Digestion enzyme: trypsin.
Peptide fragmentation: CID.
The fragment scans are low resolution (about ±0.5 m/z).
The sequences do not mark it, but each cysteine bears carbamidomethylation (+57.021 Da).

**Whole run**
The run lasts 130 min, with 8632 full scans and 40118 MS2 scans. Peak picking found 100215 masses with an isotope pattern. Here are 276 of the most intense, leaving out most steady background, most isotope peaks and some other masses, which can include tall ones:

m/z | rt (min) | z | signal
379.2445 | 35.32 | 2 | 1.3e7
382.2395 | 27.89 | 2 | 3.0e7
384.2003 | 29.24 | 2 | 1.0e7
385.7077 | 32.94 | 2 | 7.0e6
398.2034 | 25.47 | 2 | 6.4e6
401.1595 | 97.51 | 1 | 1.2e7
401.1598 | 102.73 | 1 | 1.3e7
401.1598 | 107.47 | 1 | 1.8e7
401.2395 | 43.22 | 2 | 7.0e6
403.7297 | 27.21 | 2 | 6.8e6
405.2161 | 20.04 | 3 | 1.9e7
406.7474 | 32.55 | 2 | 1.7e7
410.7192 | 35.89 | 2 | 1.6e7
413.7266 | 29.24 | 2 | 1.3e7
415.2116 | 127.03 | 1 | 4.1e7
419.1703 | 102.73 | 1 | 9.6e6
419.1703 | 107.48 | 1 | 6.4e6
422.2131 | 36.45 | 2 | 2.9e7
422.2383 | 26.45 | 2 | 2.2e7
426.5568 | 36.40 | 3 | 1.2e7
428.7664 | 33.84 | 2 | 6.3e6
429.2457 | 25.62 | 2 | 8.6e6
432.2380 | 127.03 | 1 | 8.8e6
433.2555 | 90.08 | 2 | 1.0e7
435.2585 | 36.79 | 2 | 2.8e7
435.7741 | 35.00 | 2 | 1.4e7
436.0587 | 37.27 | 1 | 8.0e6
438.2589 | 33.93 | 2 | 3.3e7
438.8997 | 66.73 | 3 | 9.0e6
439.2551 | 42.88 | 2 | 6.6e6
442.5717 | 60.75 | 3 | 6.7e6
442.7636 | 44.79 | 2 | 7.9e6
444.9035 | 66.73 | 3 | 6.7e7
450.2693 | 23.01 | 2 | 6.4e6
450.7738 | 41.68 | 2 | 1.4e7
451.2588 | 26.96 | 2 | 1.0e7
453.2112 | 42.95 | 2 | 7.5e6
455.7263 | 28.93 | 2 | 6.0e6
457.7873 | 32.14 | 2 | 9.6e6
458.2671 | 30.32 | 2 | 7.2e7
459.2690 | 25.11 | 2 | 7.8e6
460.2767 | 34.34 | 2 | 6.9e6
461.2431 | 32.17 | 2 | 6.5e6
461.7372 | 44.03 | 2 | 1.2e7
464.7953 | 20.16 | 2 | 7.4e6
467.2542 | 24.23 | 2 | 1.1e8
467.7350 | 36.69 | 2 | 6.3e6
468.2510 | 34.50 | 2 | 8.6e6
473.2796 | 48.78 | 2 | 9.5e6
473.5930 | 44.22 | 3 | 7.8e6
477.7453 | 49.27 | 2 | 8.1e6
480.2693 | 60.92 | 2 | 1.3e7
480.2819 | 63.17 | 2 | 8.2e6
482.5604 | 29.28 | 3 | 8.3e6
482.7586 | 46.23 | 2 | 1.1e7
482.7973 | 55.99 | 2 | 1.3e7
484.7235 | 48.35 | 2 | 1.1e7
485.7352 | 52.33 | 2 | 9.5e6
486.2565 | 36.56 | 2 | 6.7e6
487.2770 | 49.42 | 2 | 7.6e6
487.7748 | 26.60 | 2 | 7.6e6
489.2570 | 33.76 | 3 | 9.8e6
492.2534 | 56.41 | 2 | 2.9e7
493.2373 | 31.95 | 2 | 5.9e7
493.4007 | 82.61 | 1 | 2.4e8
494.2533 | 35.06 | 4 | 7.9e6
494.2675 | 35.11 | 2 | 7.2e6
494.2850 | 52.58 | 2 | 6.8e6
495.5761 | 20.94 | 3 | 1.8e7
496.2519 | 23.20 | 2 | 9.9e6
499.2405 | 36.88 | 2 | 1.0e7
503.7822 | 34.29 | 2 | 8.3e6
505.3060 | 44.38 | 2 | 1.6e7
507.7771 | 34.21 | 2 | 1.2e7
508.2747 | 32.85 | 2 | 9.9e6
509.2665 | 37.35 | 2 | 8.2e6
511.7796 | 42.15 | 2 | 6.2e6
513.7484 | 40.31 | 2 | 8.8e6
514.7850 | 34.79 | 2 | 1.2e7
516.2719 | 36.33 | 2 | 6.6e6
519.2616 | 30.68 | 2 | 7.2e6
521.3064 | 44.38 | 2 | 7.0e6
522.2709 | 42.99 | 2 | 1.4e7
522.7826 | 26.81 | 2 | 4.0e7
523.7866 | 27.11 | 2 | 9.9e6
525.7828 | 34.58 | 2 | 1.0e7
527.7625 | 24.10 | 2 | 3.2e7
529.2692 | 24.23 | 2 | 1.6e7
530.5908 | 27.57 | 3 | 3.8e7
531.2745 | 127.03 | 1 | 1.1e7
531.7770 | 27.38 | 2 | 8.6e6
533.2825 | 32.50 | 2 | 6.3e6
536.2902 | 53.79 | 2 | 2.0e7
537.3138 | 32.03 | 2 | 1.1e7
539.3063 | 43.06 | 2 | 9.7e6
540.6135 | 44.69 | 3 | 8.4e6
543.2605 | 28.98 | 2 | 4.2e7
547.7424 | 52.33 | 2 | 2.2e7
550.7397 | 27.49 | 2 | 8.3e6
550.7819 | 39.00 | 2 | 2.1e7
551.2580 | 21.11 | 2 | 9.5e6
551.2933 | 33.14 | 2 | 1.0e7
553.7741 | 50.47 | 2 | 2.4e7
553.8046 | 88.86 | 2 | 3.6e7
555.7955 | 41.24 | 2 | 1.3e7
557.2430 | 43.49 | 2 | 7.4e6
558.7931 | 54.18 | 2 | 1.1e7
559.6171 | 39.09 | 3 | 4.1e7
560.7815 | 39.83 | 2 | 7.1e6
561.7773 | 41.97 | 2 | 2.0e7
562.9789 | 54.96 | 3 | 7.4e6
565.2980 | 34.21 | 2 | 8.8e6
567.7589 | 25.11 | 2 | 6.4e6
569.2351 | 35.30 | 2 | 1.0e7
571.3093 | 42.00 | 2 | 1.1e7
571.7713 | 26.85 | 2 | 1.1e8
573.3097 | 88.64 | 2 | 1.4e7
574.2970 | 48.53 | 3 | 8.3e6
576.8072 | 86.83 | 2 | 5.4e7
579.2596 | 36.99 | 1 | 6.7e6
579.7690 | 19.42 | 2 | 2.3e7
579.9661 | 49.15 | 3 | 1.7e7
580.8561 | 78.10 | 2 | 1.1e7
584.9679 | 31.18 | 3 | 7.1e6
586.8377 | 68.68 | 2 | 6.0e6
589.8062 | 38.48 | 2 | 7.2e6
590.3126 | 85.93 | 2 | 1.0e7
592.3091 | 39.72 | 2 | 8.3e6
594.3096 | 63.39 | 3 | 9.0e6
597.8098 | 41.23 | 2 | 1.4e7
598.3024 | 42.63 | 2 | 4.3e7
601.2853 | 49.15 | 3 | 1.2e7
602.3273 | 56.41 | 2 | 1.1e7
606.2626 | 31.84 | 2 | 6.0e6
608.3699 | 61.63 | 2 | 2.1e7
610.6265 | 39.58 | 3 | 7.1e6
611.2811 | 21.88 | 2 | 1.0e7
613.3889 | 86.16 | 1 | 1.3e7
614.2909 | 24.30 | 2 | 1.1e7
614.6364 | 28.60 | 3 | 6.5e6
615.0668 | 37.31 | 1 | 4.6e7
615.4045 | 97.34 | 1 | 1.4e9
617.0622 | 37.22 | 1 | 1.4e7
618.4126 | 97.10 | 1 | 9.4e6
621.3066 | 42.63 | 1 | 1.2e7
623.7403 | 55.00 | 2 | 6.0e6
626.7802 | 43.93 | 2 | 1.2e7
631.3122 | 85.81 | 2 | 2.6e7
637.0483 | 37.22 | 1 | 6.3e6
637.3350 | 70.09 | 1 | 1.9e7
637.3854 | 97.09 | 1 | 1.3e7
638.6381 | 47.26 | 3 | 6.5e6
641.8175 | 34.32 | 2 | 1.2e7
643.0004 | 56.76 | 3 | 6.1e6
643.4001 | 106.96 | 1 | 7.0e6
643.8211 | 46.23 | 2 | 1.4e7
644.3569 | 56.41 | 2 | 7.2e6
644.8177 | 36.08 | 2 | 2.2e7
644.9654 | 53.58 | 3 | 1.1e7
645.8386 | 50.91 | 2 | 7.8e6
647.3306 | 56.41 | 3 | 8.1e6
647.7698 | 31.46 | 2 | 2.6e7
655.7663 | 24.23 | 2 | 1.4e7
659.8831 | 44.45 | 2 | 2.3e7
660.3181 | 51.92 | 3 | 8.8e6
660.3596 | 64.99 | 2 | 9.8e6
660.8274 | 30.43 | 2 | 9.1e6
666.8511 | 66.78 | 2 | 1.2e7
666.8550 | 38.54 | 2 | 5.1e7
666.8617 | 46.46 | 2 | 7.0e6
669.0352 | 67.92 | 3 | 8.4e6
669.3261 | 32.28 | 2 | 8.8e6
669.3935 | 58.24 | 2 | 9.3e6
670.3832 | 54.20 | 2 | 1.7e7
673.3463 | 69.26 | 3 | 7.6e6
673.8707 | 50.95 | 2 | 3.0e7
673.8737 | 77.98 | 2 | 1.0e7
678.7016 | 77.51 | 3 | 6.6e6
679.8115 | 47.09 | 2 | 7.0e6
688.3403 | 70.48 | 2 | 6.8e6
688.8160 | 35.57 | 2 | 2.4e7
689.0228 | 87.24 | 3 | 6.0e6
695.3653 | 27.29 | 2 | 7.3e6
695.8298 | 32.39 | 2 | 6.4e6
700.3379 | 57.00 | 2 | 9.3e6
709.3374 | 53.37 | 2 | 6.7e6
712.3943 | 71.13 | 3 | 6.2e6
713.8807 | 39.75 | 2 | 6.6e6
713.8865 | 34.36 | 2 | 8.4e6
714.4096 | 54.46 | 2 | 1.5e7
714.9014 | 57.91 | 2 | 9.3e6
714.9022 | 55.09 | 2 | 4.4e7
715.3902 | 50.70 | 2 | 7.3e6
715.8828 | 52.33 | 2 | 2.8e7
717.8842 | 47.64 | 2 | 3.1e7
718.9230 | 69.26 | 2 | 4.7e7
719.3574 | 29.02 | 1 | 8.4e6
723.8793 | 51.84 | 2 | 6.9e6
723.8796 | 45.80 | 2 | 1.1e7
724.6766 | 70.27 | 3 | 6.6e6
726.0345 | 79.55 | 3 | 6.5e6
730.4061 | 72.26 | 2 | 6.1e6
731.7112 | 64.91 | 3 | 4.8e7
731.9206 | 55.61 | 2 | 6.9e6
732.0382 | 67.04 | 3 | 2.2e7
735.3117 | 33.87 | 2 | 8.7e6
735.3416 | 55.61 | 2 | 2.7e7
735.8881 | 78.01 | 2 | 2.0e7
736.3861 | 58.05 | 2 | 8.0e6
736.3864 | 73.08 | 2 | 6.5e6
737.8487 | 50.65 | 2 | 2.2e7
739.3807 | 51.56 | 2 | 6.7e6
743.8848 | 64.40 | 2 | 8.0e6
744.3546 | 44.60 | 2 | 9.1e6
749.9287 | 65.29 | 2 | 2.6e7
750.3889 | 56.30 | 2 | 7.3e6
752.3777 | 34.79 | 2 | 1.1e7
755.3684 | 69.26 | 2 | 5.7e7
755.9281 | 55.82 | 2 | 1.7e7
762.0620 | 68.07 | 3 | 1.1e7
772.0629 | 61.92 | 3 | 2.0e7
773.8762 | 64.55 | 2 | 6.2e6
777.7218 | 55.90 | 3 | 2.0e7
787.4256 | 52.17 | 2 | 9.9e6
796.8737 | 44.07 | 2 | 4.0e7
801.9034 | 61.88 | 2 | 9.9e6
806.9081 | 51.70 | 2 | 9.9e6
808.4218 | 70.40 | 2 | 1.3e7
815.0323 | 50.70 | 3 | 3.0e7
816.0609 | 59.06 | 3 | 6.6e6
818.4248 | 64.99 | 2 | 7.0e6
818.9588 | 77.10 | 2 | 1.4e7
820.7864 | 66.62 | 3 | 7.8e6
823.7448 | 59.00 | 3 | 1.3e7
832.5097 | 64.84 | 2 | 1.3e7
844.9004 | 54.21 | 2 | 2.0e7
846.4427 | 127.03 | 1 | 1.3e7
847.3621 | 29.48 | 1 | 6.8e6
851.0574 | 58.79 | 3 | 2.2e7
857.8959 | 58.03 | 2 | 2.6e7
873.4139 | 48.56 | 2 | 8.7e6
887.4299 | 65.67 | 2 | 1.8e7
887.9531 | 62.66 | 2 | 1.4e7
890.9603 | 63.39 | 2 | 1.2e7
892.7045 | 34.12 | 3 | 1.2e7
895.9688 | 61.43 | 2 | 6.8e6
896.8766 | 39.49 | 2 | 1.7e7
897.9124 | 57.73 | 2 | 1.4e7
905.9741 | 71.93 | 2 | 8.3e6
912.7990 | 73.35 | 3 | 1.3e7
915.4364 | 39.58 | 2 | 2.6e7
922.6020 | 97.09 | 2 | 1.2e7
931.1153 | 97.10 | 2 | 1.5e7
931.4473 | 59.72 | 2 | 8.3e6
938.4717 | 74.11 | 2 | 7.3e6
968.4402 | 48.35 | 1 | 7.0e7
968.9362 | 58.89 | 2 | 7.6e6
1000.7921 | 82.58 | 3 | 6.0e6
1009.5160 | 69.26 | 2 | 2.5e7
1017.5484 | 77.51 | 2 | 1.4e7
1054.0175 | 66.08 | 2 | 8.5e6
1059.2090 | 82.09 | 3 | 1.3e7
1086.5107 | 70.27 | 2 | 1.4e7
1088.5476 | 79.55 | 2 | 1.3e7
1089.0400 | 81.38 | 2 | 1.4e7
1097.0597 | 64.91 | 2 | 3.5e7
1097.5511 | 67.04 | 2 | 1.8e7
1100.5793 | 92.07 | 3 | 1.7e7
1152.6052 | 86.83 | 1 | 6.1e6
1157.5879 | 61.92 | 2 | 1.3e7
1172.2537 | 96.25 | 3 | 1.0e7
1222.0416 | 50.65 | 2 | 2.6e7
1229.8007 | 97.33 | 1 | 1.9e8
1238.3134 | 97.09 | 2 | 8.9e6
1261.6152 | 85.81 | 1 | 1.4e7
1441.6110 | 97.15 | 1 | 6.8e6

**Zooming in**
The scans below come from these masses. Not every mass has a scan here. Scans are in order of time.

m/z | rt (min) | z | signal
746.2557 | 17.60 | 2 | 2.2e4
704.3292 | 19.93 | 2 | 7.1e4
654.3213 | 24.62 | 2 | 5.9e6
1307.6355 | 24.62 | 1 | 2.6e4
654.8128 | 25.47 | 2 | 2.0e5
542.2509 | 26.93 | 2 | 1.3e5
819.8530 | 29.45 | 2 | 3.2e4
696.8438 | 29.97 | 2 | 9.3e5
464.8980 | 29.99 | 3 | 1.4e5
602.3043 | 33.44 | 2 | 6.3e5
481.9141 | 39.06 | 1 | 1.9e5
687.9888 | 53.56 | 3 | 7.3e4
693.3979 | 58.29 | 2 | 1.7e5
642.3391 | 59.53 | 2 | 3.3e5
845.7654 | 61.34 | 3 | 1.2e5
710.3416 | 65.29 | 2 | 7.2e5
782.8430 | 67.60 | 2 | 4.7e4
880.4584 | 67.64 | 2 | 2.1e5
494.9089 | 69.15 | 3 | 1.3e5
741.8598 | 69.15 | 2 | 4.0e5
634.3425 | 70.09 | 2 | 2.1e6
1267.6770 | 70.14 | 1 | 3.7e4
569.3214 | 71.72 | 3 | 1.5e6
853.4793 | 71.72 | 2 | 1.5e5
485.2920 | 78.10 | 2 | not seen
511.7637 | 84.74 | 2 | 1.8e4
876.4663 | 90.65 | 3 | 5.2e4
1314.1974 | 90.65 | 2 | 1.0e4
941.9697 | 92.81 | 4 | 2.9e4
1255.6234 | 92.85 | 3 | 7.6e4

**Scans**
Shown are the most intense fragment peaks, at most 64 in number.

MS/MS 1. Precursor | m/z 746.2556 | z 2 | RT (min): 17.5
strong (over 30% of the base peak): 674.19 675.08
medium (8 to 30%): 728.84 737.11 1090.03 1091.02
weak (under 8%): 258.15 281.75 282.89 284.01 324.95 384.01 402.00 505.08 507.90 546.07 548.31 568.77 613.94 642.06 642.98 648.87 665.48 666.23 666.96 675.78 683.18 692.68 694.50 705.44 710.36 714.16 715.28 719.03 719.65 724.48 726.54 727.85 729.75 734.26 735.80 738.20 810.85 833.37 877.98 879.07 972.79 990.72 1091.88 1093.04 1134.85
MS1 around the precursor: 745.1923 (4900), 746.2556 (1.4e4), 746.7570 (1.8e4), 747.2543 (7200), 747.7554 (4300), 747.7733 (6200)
What each peak is: none made
Match: unassigned

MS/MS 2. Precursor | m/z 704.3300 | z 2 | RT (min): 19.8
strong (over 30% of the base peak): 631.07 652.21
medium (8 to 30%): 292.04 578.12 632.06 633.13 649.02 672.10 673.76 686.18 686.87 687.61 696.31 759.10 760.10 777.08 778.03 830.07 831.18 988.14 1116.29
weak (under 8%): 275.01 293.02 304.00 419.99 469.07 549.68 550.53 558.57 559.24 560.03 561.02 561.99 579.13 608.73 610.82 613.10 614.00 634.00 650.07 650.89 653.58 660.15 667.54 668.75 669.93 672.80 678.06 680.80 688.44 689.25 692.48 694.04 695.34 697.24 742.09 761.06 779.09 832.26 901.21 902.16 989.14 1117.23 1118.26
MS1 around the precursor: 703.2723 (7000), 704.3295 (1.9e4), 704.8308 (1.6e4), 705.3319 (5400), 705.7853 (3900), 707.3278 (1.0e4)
What each peak is:
275.01  b2-NH3
292.04  b2
304.00  y2
419.99  b3
558.57  y10++
578.12  b5
613.10  y5-H2O
614.00  y5-NH3
631.07  y5
649.02  b6
650.07  b6 isotope
742.09  y6-NH3
759.10  y6
777.08  b7
830.07  y7
831.18  y7 isotope
901.21  y8
902.16  y8 isotope
988.14  y9
989.14  y9 isotope
1116.29  y10
1117.23  y10 isotope
Match: YQQSAAQPTEER
Confidence in the match: 99%

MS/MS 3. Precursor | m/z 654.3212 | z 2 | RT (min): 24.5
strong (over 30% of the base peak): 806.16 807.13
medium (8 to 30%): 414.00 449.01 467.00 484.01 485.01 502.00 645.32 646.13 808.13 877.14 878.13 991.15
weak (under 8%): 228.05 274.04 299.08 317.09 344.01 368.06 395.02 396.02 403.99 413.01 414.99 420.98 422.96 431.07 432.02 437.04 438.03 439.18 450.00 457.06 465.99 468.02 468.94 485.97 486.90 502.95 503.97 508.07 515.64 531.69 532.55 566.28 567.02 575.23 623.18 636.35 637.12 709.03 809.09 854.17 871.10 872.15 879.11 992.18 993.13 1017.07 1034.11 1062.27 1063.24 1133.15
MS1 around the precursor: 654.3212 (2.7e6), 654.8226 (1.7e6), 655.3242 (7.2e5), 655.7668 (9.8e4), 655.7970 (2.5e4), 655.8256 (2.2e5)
What each peak is:
274.04  y2
299.08  b4-H2O
317.09  b4
413.01  b5-H2O
414.00  b5-NH3
414.99  b5-NH3 isotope
431.07  b5
432.02  b5 isotope
437.04  y3
438.03  y3 isotope
439.18  y8++
484.01  b6-H2O
485.01  b6-NH3
485.97  b6-NH3 isotope
502.00  b6
502.95  b6 isotope
508.07  y4
575.23  y11++
645.32  precursor-H2O++
709.03  y6
806.16  y7
807.13  y7 isotope
871.10  b10
872.15  b10 isotope
877.14  y8
878.13  y8 isotope
991.15  y9
992.18  y9 isotope
1133.15  b12
Match: TGSANAPSNAYVR
Confidence in the match: 99%

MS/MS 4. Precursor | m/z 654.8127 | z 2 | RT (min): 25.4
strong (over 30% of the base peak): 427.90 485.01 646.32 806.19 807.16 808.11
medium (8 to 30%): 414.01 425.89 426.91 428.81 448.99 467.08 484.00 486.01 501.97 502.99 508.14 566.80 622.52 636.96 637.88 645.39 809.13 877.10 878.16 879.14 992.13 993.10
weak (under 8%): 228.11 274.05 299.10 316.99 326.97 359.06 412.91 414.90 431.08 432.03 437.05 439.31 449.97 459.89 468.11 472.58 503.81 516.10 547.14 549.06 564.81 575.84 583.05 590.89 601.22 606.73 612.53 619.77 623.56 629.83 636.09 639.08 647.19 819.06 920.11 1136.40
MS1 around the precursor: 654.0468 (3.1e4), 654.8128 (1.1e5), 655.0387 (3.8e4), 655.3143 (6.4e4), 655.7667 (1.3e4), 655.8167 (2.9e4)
Compared with scan 3, this peptide measures about 0.98 Da heavier. Shared peaks include that scan's b4, b5, b6, y2, y3 and y4.
What each peak is:
274.05  y2
299.10  b4-H2O
316.99  b4
412.91  b5-H2O
414.01  b5-NH3
414.90  b5-NH3 isotope
431.08  b5
437.05  y3
484.00  b6-H2O
485.01  b6-NH3
486.01  b6-NH3 isotope
501.97  b6
508.14  y4
566.80  y11-H2O++
645.39  precursor-H2O++
807.16  y7
808.11  y7 isotope
878.16  y8
879.14  y8 isotope
992.13  y9
993.10  y9 isotope
Match: TGSANAPSN[Deamidated]AYVR
Confidence in the match: 70%
Not ruled out: TGSAN[Deamidated]APSNAYVR (prob. 20%)
These differ only in where the modification sits.

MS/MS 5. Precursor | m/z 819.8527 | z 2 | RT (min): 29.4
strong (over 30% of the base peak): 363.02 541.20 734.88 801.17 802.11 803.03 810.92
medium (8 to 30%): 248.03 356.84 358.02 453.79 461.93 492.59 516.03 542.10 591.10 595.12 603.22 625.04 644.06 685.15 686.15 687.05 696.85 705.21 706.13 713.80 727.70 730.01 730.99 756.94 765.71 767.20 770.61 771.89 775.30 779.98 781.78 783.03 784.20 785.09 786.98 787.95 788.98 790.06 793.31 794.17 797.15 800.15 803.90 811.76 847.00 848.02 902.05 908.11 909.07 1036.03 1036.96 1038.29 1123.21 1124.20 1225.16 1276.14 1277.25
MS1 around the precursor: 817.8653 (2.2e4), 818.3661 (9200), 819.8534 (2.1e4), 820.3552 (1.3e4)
What each peak is:
248.03  y2
363.02  y3
516.03  b5
591.10  y5
603.22  b6
706.13  y6
730.99  b7
734.88  y13++
793.31  y7
794.17  y7 isotope
810.92  precursor-H2O++
908.11  y8
909.07  y8 isotope
1123.21  y10
1276.14  b12
Match: GIEDTSQDSDDIDTK
Confidence in the match: 99%

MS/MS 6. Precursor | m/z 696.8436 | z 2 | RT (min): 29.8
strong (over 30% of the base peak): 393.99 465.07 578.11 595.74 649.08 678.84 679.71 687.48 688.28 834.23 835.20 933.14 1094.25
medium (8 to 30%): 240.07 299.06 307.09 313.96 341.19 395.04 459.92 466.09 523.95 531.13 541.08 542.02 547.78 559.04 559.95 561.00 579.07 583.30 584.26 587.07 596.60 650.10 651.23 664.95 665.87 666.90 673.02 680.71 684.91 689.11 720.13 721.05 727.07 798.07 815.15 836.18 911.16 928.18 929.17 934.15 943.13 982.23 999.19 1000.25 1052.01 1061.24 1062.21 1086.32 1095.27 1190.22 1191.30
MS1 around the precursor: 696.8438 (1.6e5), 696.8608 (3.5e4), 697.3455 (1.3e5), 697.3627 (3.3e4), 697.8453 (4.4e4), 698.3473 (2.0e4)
What each peak is:
313.96  b3-H2O
393.99  y3
395.04  y3 isotope
459.92  b4
465.07  y4
466.09  y4 isotope
531.13  y10++ or a5
541.08  b5-H2O
542.02  b5-NH3
559.04  b5
578.11  y5
579.07  y5 isotope
595.74  y11++
649.08  y6
673.02  b6
687.48  precursor-H2O++
720.13  y7
721.05  y7 isotope
727.07  b7-NH3
798.07  b8-NH3
815.15  b8
834.23  y8
835.20  y8 isotope
911.16  b9-NH3
928.18  b9
933.14  y9
934.15  y9 isotope
982.23  b10-NH3
999.19  b10
1000.25  b10 isotope
1061.24  y10
1062.21  y10 isotope
1086.32  b11
1190.22  y11
1191.30  y11 isotope
Match: TTEQVNAALASCK
Confidence in the match: 99%

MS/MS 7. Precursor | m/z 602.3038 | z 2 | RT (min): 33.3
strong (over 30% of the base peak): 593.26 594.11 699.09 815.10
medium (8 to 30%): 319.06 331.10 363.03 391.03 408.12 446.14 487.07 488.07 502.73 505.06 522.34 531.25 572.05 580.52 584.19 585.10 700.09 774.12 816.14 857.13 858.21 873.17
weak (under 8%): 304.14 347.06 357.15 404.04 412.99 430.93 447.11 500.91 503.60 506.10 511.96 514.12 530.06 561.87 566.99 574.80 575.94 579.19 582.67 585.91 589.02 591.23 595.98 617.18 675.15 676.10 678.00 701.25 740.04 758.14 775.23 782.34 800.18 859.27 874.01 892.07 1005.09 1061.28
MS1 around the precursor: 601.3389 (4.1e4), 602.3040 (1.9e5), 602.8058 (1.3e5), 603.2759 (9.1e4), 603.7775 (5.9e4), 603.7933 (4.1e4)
What each peak is:
319.06  a4
331.10  y3
347.06  b4
404.04  b5
446.14  y4
447.11  y4 isotope
487.07  b6-H2O
502.73  y10++
505.06  b6
506.10  b6 isotope
531.25  y11++
584.19  b7-H2O or y6-H2O
593.26  precursor-H2O++
699.09  y7
700.09  y7 isotope
758.14  b9
782.34  y8-H2O
800.18  y8
857.13  y9
873.17  b10
874.01  b10 isotope
1061.28  y11
Match: AAGFGTPGVDPSK
Confidence in the match: 99%

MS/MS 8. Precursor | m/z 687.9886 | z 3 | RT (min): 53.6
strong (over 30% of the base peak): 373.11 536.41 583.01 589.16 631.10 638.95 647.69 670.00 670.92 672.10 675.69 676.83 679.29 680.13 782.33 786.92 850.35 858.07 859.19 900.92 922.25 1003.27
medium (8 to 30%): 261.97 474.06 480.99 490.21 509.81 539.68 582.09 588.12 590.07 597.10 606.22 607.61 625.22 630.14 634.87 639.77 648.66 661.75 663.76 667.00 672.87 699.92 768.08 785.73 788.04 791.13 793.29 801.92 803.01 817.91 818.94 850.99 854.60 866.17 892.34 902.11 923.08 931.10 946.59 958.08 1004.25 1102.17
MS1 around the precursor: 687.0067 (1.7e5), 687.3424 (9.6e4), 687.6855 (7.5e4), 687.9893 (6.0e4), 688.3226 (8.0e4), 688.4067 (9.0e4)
What each peak is:
261.97  y2
490.21  b4-H2O
509.81  b9++
647.69  b11++
672.10  y11++
785.73  b13++
850.35  b14++
900.92  b15++
Match: QLHENPELGFEEFETSR
Confidence in the match: 99%

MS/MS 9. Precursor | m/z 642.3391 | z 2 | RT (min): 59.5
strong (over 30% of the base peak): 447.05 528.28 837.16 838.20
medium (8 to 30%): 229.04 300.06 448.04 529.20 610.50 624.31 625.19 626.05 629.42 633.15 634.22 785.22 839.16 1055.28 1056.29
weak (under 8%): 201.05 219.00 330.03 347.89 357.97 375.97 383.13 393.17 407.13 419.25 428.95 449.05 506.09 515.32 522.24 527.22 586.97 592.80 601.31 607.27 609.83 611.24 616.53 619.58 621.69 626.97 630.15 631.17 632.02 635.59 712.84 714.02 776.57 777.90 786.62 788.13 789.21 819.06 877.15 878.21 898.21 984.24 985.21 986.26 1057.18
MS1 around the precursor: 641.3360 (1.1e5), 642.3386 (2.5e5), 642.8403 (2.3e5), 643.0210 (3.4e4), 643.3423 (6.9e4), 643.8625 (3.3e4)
What each peak is:
201.05  a2
229.04  b2
300.06  b3
407.13  y3
447.05  b4
448.04  b4 isotope
506.09  y4
528.28  y9++
631.17  b6
632.02  b6 isotope
633.15  precursor-H2O++
634.22  precursor-NH3++
837.16  y7
838.20  y7 isotope
1055.28  y9
1056.29  y9 isotope
Match: VEAM[Oxidation]PSFVFLK
Confidence in the match: 99%

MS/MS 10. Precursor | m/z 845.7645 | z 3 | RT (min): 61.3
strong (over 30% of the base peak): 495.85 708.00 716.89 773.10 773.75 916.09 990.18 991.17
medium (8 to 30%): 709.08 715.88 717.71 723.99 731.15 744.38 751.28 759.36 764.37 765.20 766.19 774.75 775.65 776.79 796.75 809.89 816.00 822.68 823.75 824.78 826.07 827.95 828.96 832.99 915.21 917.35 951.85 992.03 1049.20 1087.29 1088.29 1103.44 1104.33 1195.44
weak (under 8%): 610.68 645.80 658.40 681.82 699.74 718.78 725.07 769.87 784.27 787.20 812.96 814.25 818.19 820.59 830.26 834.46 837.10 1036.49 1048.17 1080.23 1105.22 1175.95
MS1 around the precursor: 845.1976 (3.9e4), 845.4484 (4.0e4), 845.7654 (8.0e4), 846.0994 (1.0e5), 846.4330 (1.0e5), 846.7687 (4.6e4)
What each peak is:
495.85  y9++
658.40  y12-H2O++
708.00  b13-H2O++
715.88  y13++
716.89  b13++
744.38  y14++
764.37  b14-H2O++
773.75  b14++
809.89  y15++
812.96  b15-H2O++
917.35  b8
990.18  y9
991.17  y9 isotope
1103.44  y10
1195.44  b22++
Match: FFLSHSVVMGPTEIPSQSTETIK
Confidence in the match: 90%

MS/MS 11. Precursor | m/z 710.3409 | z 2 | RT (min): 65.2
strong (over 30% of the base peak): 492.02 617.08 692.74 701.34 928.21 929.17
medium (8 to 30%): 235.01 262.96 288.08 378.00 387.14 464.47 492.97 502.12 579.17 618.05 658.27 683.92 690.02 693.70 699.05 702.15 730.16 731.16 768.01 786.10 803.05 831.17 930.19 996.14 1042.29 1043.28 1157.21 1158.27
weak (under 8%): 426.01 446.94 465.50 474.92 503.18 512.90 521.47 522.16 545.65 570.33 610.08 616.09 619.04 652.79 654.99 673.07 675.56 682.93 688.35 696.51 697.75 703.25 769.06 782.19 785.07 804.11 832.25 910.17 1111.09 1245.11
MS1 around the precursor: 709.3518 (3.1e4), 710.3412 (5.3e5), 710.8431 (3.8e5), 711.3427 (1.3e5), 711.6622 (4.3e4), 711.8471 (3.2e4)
What each peak is:
235.01  a2
262.96  b2
288.08  y2
378.00  b3
387.14  y3
464.47  y8++
474.92  b4-NH3
492.02  b4
492.97  b4 isotope
502.12  y4
521.47  y9++
579.17  y10++
617.08  y5
618.05  y5 isotope
652.79  y11++
673.07  b6-NH3
690.02  b6
701.34  precursor-H2O++
730.16  y6
731.16  y6 isotope
785.07  b7-H2O
786.10  b7-NH3
803.05  b7
804.11  b7 isotope
831.17  y7
832.25  y7 isotope
910.17  y8-H2O
928.21  y8
929.17  y8 isotope
1042.29  y9
1043.28  y9 isotope
1157.21  y10
1158.27  y10 isotope
Match: DFDNPTLDDVLR
Confidence in the match: 99%

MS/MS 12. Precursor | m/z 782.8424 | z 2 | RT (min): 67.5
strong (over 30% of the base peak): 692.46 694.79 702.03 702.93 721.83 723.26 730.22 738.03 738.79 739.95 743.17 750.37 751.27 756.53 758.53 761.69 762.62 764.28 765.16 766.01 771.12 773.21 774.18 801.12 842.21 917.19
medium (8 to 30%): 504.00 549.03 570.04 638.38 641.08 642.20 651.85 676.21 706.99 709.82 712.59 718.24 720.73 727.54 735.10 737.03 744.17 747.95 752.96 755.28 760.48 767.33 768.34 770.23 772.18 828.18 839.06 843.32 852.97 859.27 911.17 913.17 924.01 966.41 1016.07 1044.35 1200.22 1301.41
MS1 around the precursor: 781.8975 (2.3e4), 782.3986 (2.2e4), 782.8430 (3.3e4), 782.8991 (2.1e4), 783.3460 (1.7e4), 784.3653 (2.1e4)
What each peak is: none made
Match: none found

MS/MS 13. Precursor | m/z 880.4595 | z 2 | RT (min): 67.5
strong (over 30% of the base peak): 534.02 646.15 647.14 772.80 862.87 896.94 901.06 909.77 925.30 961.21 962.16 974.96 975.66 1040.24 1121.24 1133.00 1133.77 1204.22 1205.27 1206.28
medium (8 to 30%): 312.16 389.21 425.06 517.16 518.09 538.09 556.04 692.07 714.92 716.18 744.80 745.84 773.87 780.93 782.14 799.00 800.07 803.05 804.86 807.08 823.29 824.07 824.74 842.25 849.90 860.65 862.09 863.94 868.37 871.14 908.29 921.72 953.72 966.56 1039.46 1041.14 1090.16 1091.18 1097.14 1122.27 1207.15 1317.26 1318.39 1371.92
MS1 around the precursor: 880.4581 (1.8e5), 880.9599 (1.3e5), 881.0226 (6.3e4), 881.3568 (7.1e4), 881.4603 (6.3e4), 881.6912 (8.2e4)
What each peak is:
389.21  y3
425.06  b4-H2O
517.16  y4
538.09  b5-H2O
556.04  b5
646.15  y5
772.80  y13++
799.00  b7
871.14  precursor-H2O++
961.21  y8
962.16  y8 isotope
1090.16  y9
1091.18  y9 isotope
1204.22  y10
1205.27  y10 isotope
1317.26  y11
1318.39  y11 isotope
Match: ESLLINESDIEQTLR
Confidence in the match: 99%

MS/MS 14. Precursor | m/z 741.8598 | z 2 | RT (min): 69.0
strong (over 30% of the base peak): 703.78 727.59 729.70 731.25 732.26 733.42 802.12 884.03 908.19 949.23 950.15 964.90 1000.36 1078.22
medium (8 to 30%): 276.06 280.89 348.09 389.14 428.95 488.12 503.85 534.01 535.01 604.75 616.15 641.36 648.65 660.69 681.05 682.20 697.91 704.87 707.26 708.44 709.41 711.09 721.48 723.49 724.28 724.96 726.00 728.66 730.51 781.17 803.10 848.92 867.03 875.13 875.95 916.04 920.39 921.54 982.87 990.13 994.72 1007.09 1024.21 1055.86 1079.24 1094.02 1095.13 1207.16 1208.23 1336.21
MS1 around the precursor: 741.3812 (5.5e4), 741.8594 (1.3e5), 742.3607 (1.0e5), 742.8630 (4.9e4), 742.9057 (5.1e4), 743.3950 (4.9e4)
What each peak is:
276.06  y2
389.14  y3
488.12  y4
534.01  b5
616.15  y5
648.65  y11++
681.05  b6
731.25  y6
802.12  y7
803.10  y7 isotope
867.03  b8
949.23  y8
950.15  y8 isotope
1078.22  y9
1079.24  y9 isotope
1207.16  b11
1336.21  b12
Match: ADAFEFADQVLEK
Confidence in the match: 99%

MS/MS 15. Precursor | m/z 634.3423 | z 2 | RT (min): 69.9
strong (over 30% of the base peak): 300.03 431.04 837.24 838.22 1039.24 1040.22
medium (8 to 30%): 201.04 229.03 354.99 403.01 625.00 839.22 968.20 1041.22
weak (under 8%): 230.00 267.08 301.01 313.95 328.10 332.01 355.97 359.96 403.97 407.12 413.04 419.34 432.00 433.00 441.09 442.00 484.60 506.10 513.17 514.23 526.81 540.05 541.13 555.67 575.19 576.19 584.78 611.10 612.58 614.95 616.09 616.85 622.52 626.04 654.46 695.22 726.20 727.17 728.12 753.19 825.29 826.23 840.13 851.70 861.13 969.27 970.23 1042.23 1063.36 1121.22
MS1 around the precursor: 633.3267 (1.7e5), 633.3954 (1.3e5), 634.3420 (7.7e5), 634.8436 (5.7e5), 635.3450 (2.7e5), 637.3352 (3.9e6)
Compared with scan 9, this peptide measures about 15.99 Da lighter. The peaks in common include that scan's b2, b3, y3 and y7. Moved by the same mass: scan 9's b4 to 431.04, y9 to 1039.24.
What each peak is:
201.04  a2
229.03  b2
300.03  b3
403.01  a4
407.12  y3
431.04  b4
432.00  b4 isotope
584.78  y10++
625.00  precursor-H2O++
837.24  y7
838.22  y7 isotope
968.20  y8
969.27  y8 isotope
1039.24  y9
1040.22  y9 isotope
1121.22  b10
Match: VEAMPSFVFLK
Confidence in the match: 99%

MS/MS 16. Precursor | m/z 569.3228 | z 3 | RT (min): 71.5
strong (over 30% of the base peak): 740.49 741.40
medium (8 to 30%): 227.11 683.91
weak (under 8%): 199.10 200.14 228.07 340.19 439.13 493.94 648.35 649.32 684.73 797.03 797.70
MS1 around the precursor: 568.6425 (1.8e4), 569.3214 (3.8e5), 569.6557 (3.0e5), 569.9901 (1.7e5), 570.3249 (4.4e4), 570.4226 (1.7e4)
What each peak is:
199.10  a2
227.11  b2
493.94  y14+++
648.35  y12++
683.91  y13++
740.49  y14++
Match: LILADIQDDLGHALAK
Confidence in the match: 90%

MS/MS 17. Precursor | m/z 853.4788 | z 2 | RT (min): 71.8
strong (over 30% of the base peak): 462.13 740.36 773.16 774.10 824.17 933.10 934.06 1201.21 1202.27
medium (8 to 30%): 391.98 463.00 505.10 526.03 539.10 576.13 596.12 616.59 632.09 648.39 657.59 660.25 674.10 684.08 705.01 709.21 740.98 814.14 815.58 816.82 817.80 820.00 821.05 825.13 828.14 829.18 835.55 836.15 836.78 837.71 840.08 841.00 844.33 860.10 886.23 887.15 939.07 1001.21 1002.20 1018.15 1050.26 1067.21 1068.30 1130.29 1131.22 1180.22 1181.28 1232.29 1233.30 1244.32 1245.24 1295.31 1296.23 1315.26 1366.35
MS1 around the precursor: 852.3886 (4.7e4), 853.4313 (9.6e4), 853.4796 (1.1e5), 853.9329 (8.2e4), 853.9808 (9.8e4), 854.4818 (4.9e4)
What each peak is:
526.03  b5
539.10  y5
596.12  y6
648.39  y12++
709.21  y7
740.36  y14++
824.17  y8
825.13  y8 isotope
844.33  precursor-H2O++
939.07  y9
1050.26  y10-NH3
1067.21  y10
1068.30  y10 isotope
1180.22  y11
1181.28  y11 isotope
1295.31  y12
1366.35  y13
Match: LILADIQDDLGHALAK
Confidence in the match: 99%

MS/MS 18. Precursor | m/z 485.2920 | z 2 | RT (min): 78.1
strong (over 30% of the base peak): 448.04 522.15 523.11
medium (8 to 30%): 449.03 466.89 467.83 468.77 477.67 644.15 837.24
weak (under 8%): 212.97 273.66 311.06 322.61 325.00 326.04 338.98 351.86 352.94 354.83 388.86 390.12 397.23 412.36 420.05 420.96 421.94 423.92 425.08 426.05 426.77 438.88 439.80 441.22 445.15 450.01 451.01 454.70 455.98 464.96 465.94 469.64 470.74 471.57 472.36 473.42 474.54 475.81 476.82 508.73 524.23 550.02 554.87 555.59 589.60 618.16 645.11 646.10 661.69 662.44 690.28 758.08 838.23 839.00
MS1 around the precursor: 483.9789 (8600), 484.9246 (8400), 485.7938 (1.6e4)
What each peak is:
212.97  b2
326.04  b3
448.04  y4
449.03  y4 isotope
522.15  b5
523.11  b5 isotope
644.15  y6
645.11  y6 isotope
690.28  b7
837.24  b8
838.23  b8 isotope
Match: IVLPVPAFN
Confidence in the match: 40%
Not ruled out: LVLPVPAFN (prob. 40%)
The I/L forms fit the peaks equally well.

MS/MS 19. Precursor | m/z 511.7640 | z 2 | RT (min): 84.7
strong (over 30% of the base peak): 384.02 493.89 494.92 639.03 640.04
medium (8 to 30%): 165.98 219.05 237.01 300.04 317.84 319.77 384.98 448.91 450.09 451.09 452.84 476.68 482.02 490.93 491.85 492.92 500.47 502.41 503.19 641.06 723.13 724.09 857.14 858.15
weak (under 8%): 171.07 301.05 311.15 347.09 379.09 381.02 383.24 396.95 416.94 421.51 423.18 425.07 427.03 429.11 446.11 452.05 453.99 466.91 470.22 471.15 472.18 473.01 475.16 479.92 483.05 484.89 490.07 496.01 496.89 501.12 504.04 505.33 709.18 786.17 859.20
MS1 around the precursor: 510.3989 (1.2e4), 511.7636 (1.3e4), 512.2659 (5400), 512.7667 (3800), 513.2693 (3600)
What each peak is:
165.98  y1
171.07  b2
219.05  y2-H2O
237.01  y2
300.04  b3
379.09  b4-H2O
384.02  y3
384.98  y3 isotope
639.03  b6
640.04  b6 isotope
723.13  y6
786.17  b7
Match: GLEPIEFAF
Confidence in the match: 98%

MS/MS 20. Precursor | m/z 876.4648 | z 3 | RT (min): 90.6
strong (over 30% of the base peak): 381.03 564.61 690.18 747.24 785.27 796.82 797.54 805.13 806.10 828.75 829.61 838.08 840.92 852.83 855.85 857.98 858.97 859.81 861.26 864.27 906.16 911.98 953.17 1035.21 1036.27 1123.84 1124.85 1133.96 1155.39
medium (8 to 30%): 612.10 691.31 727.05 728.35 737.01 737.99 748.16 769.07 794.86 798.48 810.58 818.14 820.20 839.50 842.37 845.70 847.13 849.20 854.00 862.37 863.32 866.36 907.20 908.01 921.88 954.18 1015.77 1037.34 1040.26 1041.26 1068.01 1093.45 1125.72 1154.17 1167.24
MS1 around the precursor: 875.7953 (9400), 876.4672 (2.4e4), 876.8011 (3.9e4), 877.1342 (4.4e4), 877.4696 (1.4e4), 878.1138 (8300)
What each peak is:
381.03  y3
612.10  b7
690.18  y6
691.31  y6 isotope
727.05  b8
737.01  y13++
747.24  b15++
796.82  b16++
805.13  y7
838.08  y15++
861.26  b17++
906.16  y8
907.20  y8 isotope
911.98  b18++
953.17  b10
954.18  b10 isotope
1035.21  y9
1040.26  b11
1093.45  y20++
1123.84  b22++
1154.17  b12
1167.24  b23++
Match: AGEALGLDLLSNPELVETDPVISFK
Confidence in the match: 99%

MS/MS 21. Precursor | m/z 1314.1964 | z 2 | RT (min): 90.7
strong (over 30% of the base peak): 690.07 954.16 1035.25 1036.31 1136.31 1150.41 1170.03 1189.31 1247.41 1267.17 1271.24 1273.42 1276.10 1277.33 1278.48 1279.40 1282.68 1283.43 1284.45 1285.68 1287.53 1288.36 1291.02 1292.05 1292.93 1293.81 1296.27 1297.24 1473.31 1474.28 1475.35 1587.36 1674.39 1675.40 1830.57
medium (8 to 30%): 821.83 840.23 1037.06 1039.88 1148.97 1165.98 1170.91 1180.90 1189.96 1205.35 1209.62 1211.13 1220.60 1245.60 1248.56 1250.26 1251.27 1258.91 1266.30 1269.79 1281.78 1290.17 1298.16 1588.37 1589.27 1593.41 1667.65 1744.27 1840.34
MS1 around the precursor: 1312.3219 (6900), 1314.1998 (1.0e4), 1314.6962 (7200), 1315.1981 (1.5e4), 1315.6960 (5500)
What each peak is:
690.07  y6
840.23  b9
1035.25  y9
1036.31  y9 isotope
1136.31  b12-H2O
1247.41  y11
1248.56  y11 isotope
1250.26  y23++
1278.48  y24++
1473.31  y13
1587.36  y14
1588.37  y14 isotope
1674.39  y15
Match: AGEALGLDLLSNPELVETDPVISFK
Confidence in the match: 60%

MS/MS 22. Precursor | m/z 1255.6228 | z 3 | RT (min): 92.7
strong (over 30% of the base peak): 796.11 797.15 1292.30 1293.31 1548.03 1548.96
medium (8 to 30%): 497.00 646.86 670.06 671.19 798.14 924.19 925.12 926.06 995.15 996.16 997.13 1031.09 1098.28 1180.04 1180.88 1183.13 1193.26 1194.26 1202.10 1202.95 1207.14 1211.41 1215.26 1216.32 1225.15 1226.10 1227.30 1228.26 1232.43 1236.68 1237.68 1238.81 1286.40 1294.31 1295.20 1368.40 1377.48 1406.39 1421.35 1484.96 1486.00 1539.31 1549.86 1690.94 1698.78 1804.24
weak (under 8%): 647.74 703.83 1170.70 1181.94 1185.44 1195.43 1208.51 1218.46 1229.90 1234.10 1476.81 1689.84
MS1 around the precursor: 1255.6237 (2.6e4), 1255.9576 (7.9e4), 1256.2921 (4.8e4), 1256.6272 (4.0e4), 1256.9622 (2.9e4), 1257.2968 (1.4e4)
What each peak is:
670.06  b7
671.19  b7 isotope
796.11  y8
797.15  y8 isotope
924.19  y9
995.15  y10
996.16  y10 isotope
1031.09  b10
1193.26  y22++
1194.26  b11
1236.68  y23++ or b22++
1286.40  y24++
1292.30  y13
1421.35  b26++
1484.96  b27++
1548.03  y28++
1698.78  b32++
Match: AVEAEGIPYTYVSSNYFASYFLPSLAQPGATTPPR
Confidence in the match: 90%

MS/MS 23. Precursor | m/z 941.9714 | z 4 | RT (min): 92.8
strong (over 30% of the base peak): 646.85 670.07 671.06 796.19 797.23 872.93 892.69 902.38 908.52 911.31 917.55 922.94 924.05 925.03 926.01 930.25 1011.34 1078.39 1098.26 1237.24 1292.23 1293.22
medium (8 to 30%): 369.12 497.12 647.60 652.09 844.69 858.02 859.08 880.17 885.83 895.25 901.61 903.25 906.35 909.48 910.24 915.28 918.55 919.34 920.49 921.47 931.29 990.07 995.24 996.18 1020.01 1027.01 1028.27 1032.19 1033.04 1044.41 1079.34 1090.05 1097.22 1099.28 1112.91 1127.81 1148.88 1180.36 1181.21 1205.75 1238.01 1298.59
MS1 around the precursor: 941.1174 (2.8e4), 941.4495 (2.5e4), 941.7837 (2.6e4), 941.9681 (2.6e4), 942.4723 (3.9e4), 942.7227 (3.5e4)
Same neutral mass as scan 22, at another charge and at about the same time. Recurring here: scan 22's b7, y8, y9, y10 and y13.
What each peak is:
369.12  y3
652.09  b7-H2O
670.07  b7
671.06  b7 isotope
796.19  y8
797.23  y8 isotope
902.38  y17++
924.05  y9
930.25  b9
931.29  b9 isotope
995.24  y10
1011.34  y19++
1180.36  b21++
1237.24  b22++
1292.23  y13
1293.22  b12
Match: AVEAEGIPYTYVSSNYFASYFLPSLAQPGATTPPR
Confidence in the match: 90%

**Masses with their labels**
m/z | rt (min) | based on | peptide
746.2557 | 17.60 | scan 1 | unknown
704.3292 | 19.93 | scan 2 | YQQSAAQPTEER
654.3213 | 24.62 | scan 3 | TGSANAPSNAYVR
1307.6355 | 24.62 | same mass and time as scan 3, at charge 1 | TGSANAPSNAYVR
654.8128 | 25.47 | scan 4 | TGSANAPSN[Deamidated]AYVR (site uncertain)
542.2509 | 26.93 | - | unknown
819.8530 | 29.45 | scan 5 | GIEDTSQDSDDIDTK
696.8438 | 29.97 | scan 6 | TTEQVNAALASCK
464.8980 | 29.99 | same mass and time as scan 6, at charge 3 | TTEQVNAALASCK
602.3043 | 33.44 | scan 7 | AAGFGTPGVDPSK
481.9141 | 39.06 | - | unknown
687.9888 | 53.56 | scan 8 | QLHENPELGFEEFETSR
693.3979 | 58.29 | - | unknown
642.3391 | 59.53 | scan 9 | VEAM[Oxidation]PSFVFLK
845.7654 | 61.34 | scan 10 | FFLSHSVVMGPTEIPSQSTETIK
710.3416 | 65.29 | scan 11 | DFDNPTLDDVLR
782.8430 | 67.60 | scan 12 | unknown
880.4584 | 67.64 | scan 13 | ESLLINESDIEQTLR
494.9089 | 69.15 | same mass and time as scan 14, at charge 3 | ADAFEFADQVLEK
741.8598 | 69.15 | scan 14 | ADAFEFADQVLEK
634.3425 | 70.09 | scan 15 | VEAMPSFVFLK
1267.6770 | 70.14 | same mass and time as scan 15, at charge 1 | VEAMPSFVFLK
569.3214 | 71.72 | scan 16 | LILADIQDDLGHALAK
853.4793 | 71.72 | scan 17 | LILADIQDDLGHALAK
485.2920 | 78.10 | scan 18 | IVLPVPAFN (only a guess)
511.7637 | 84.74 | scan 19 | GLEPIEFAF
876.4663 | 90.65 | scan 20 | AGEALGLDLLSNPELVETDPVISFK
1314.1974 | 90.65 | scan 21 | AGEALGLDLLSNPELVETDPVISFK (uncertain)
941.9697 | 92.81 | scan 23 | AVEAEGIPYTYVSSNYFASYFLPSLAQPGATTPPR
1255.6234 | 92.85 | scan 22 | AVEAEGIPYTYVSSNYFASYFLPSLAQPGATTPPR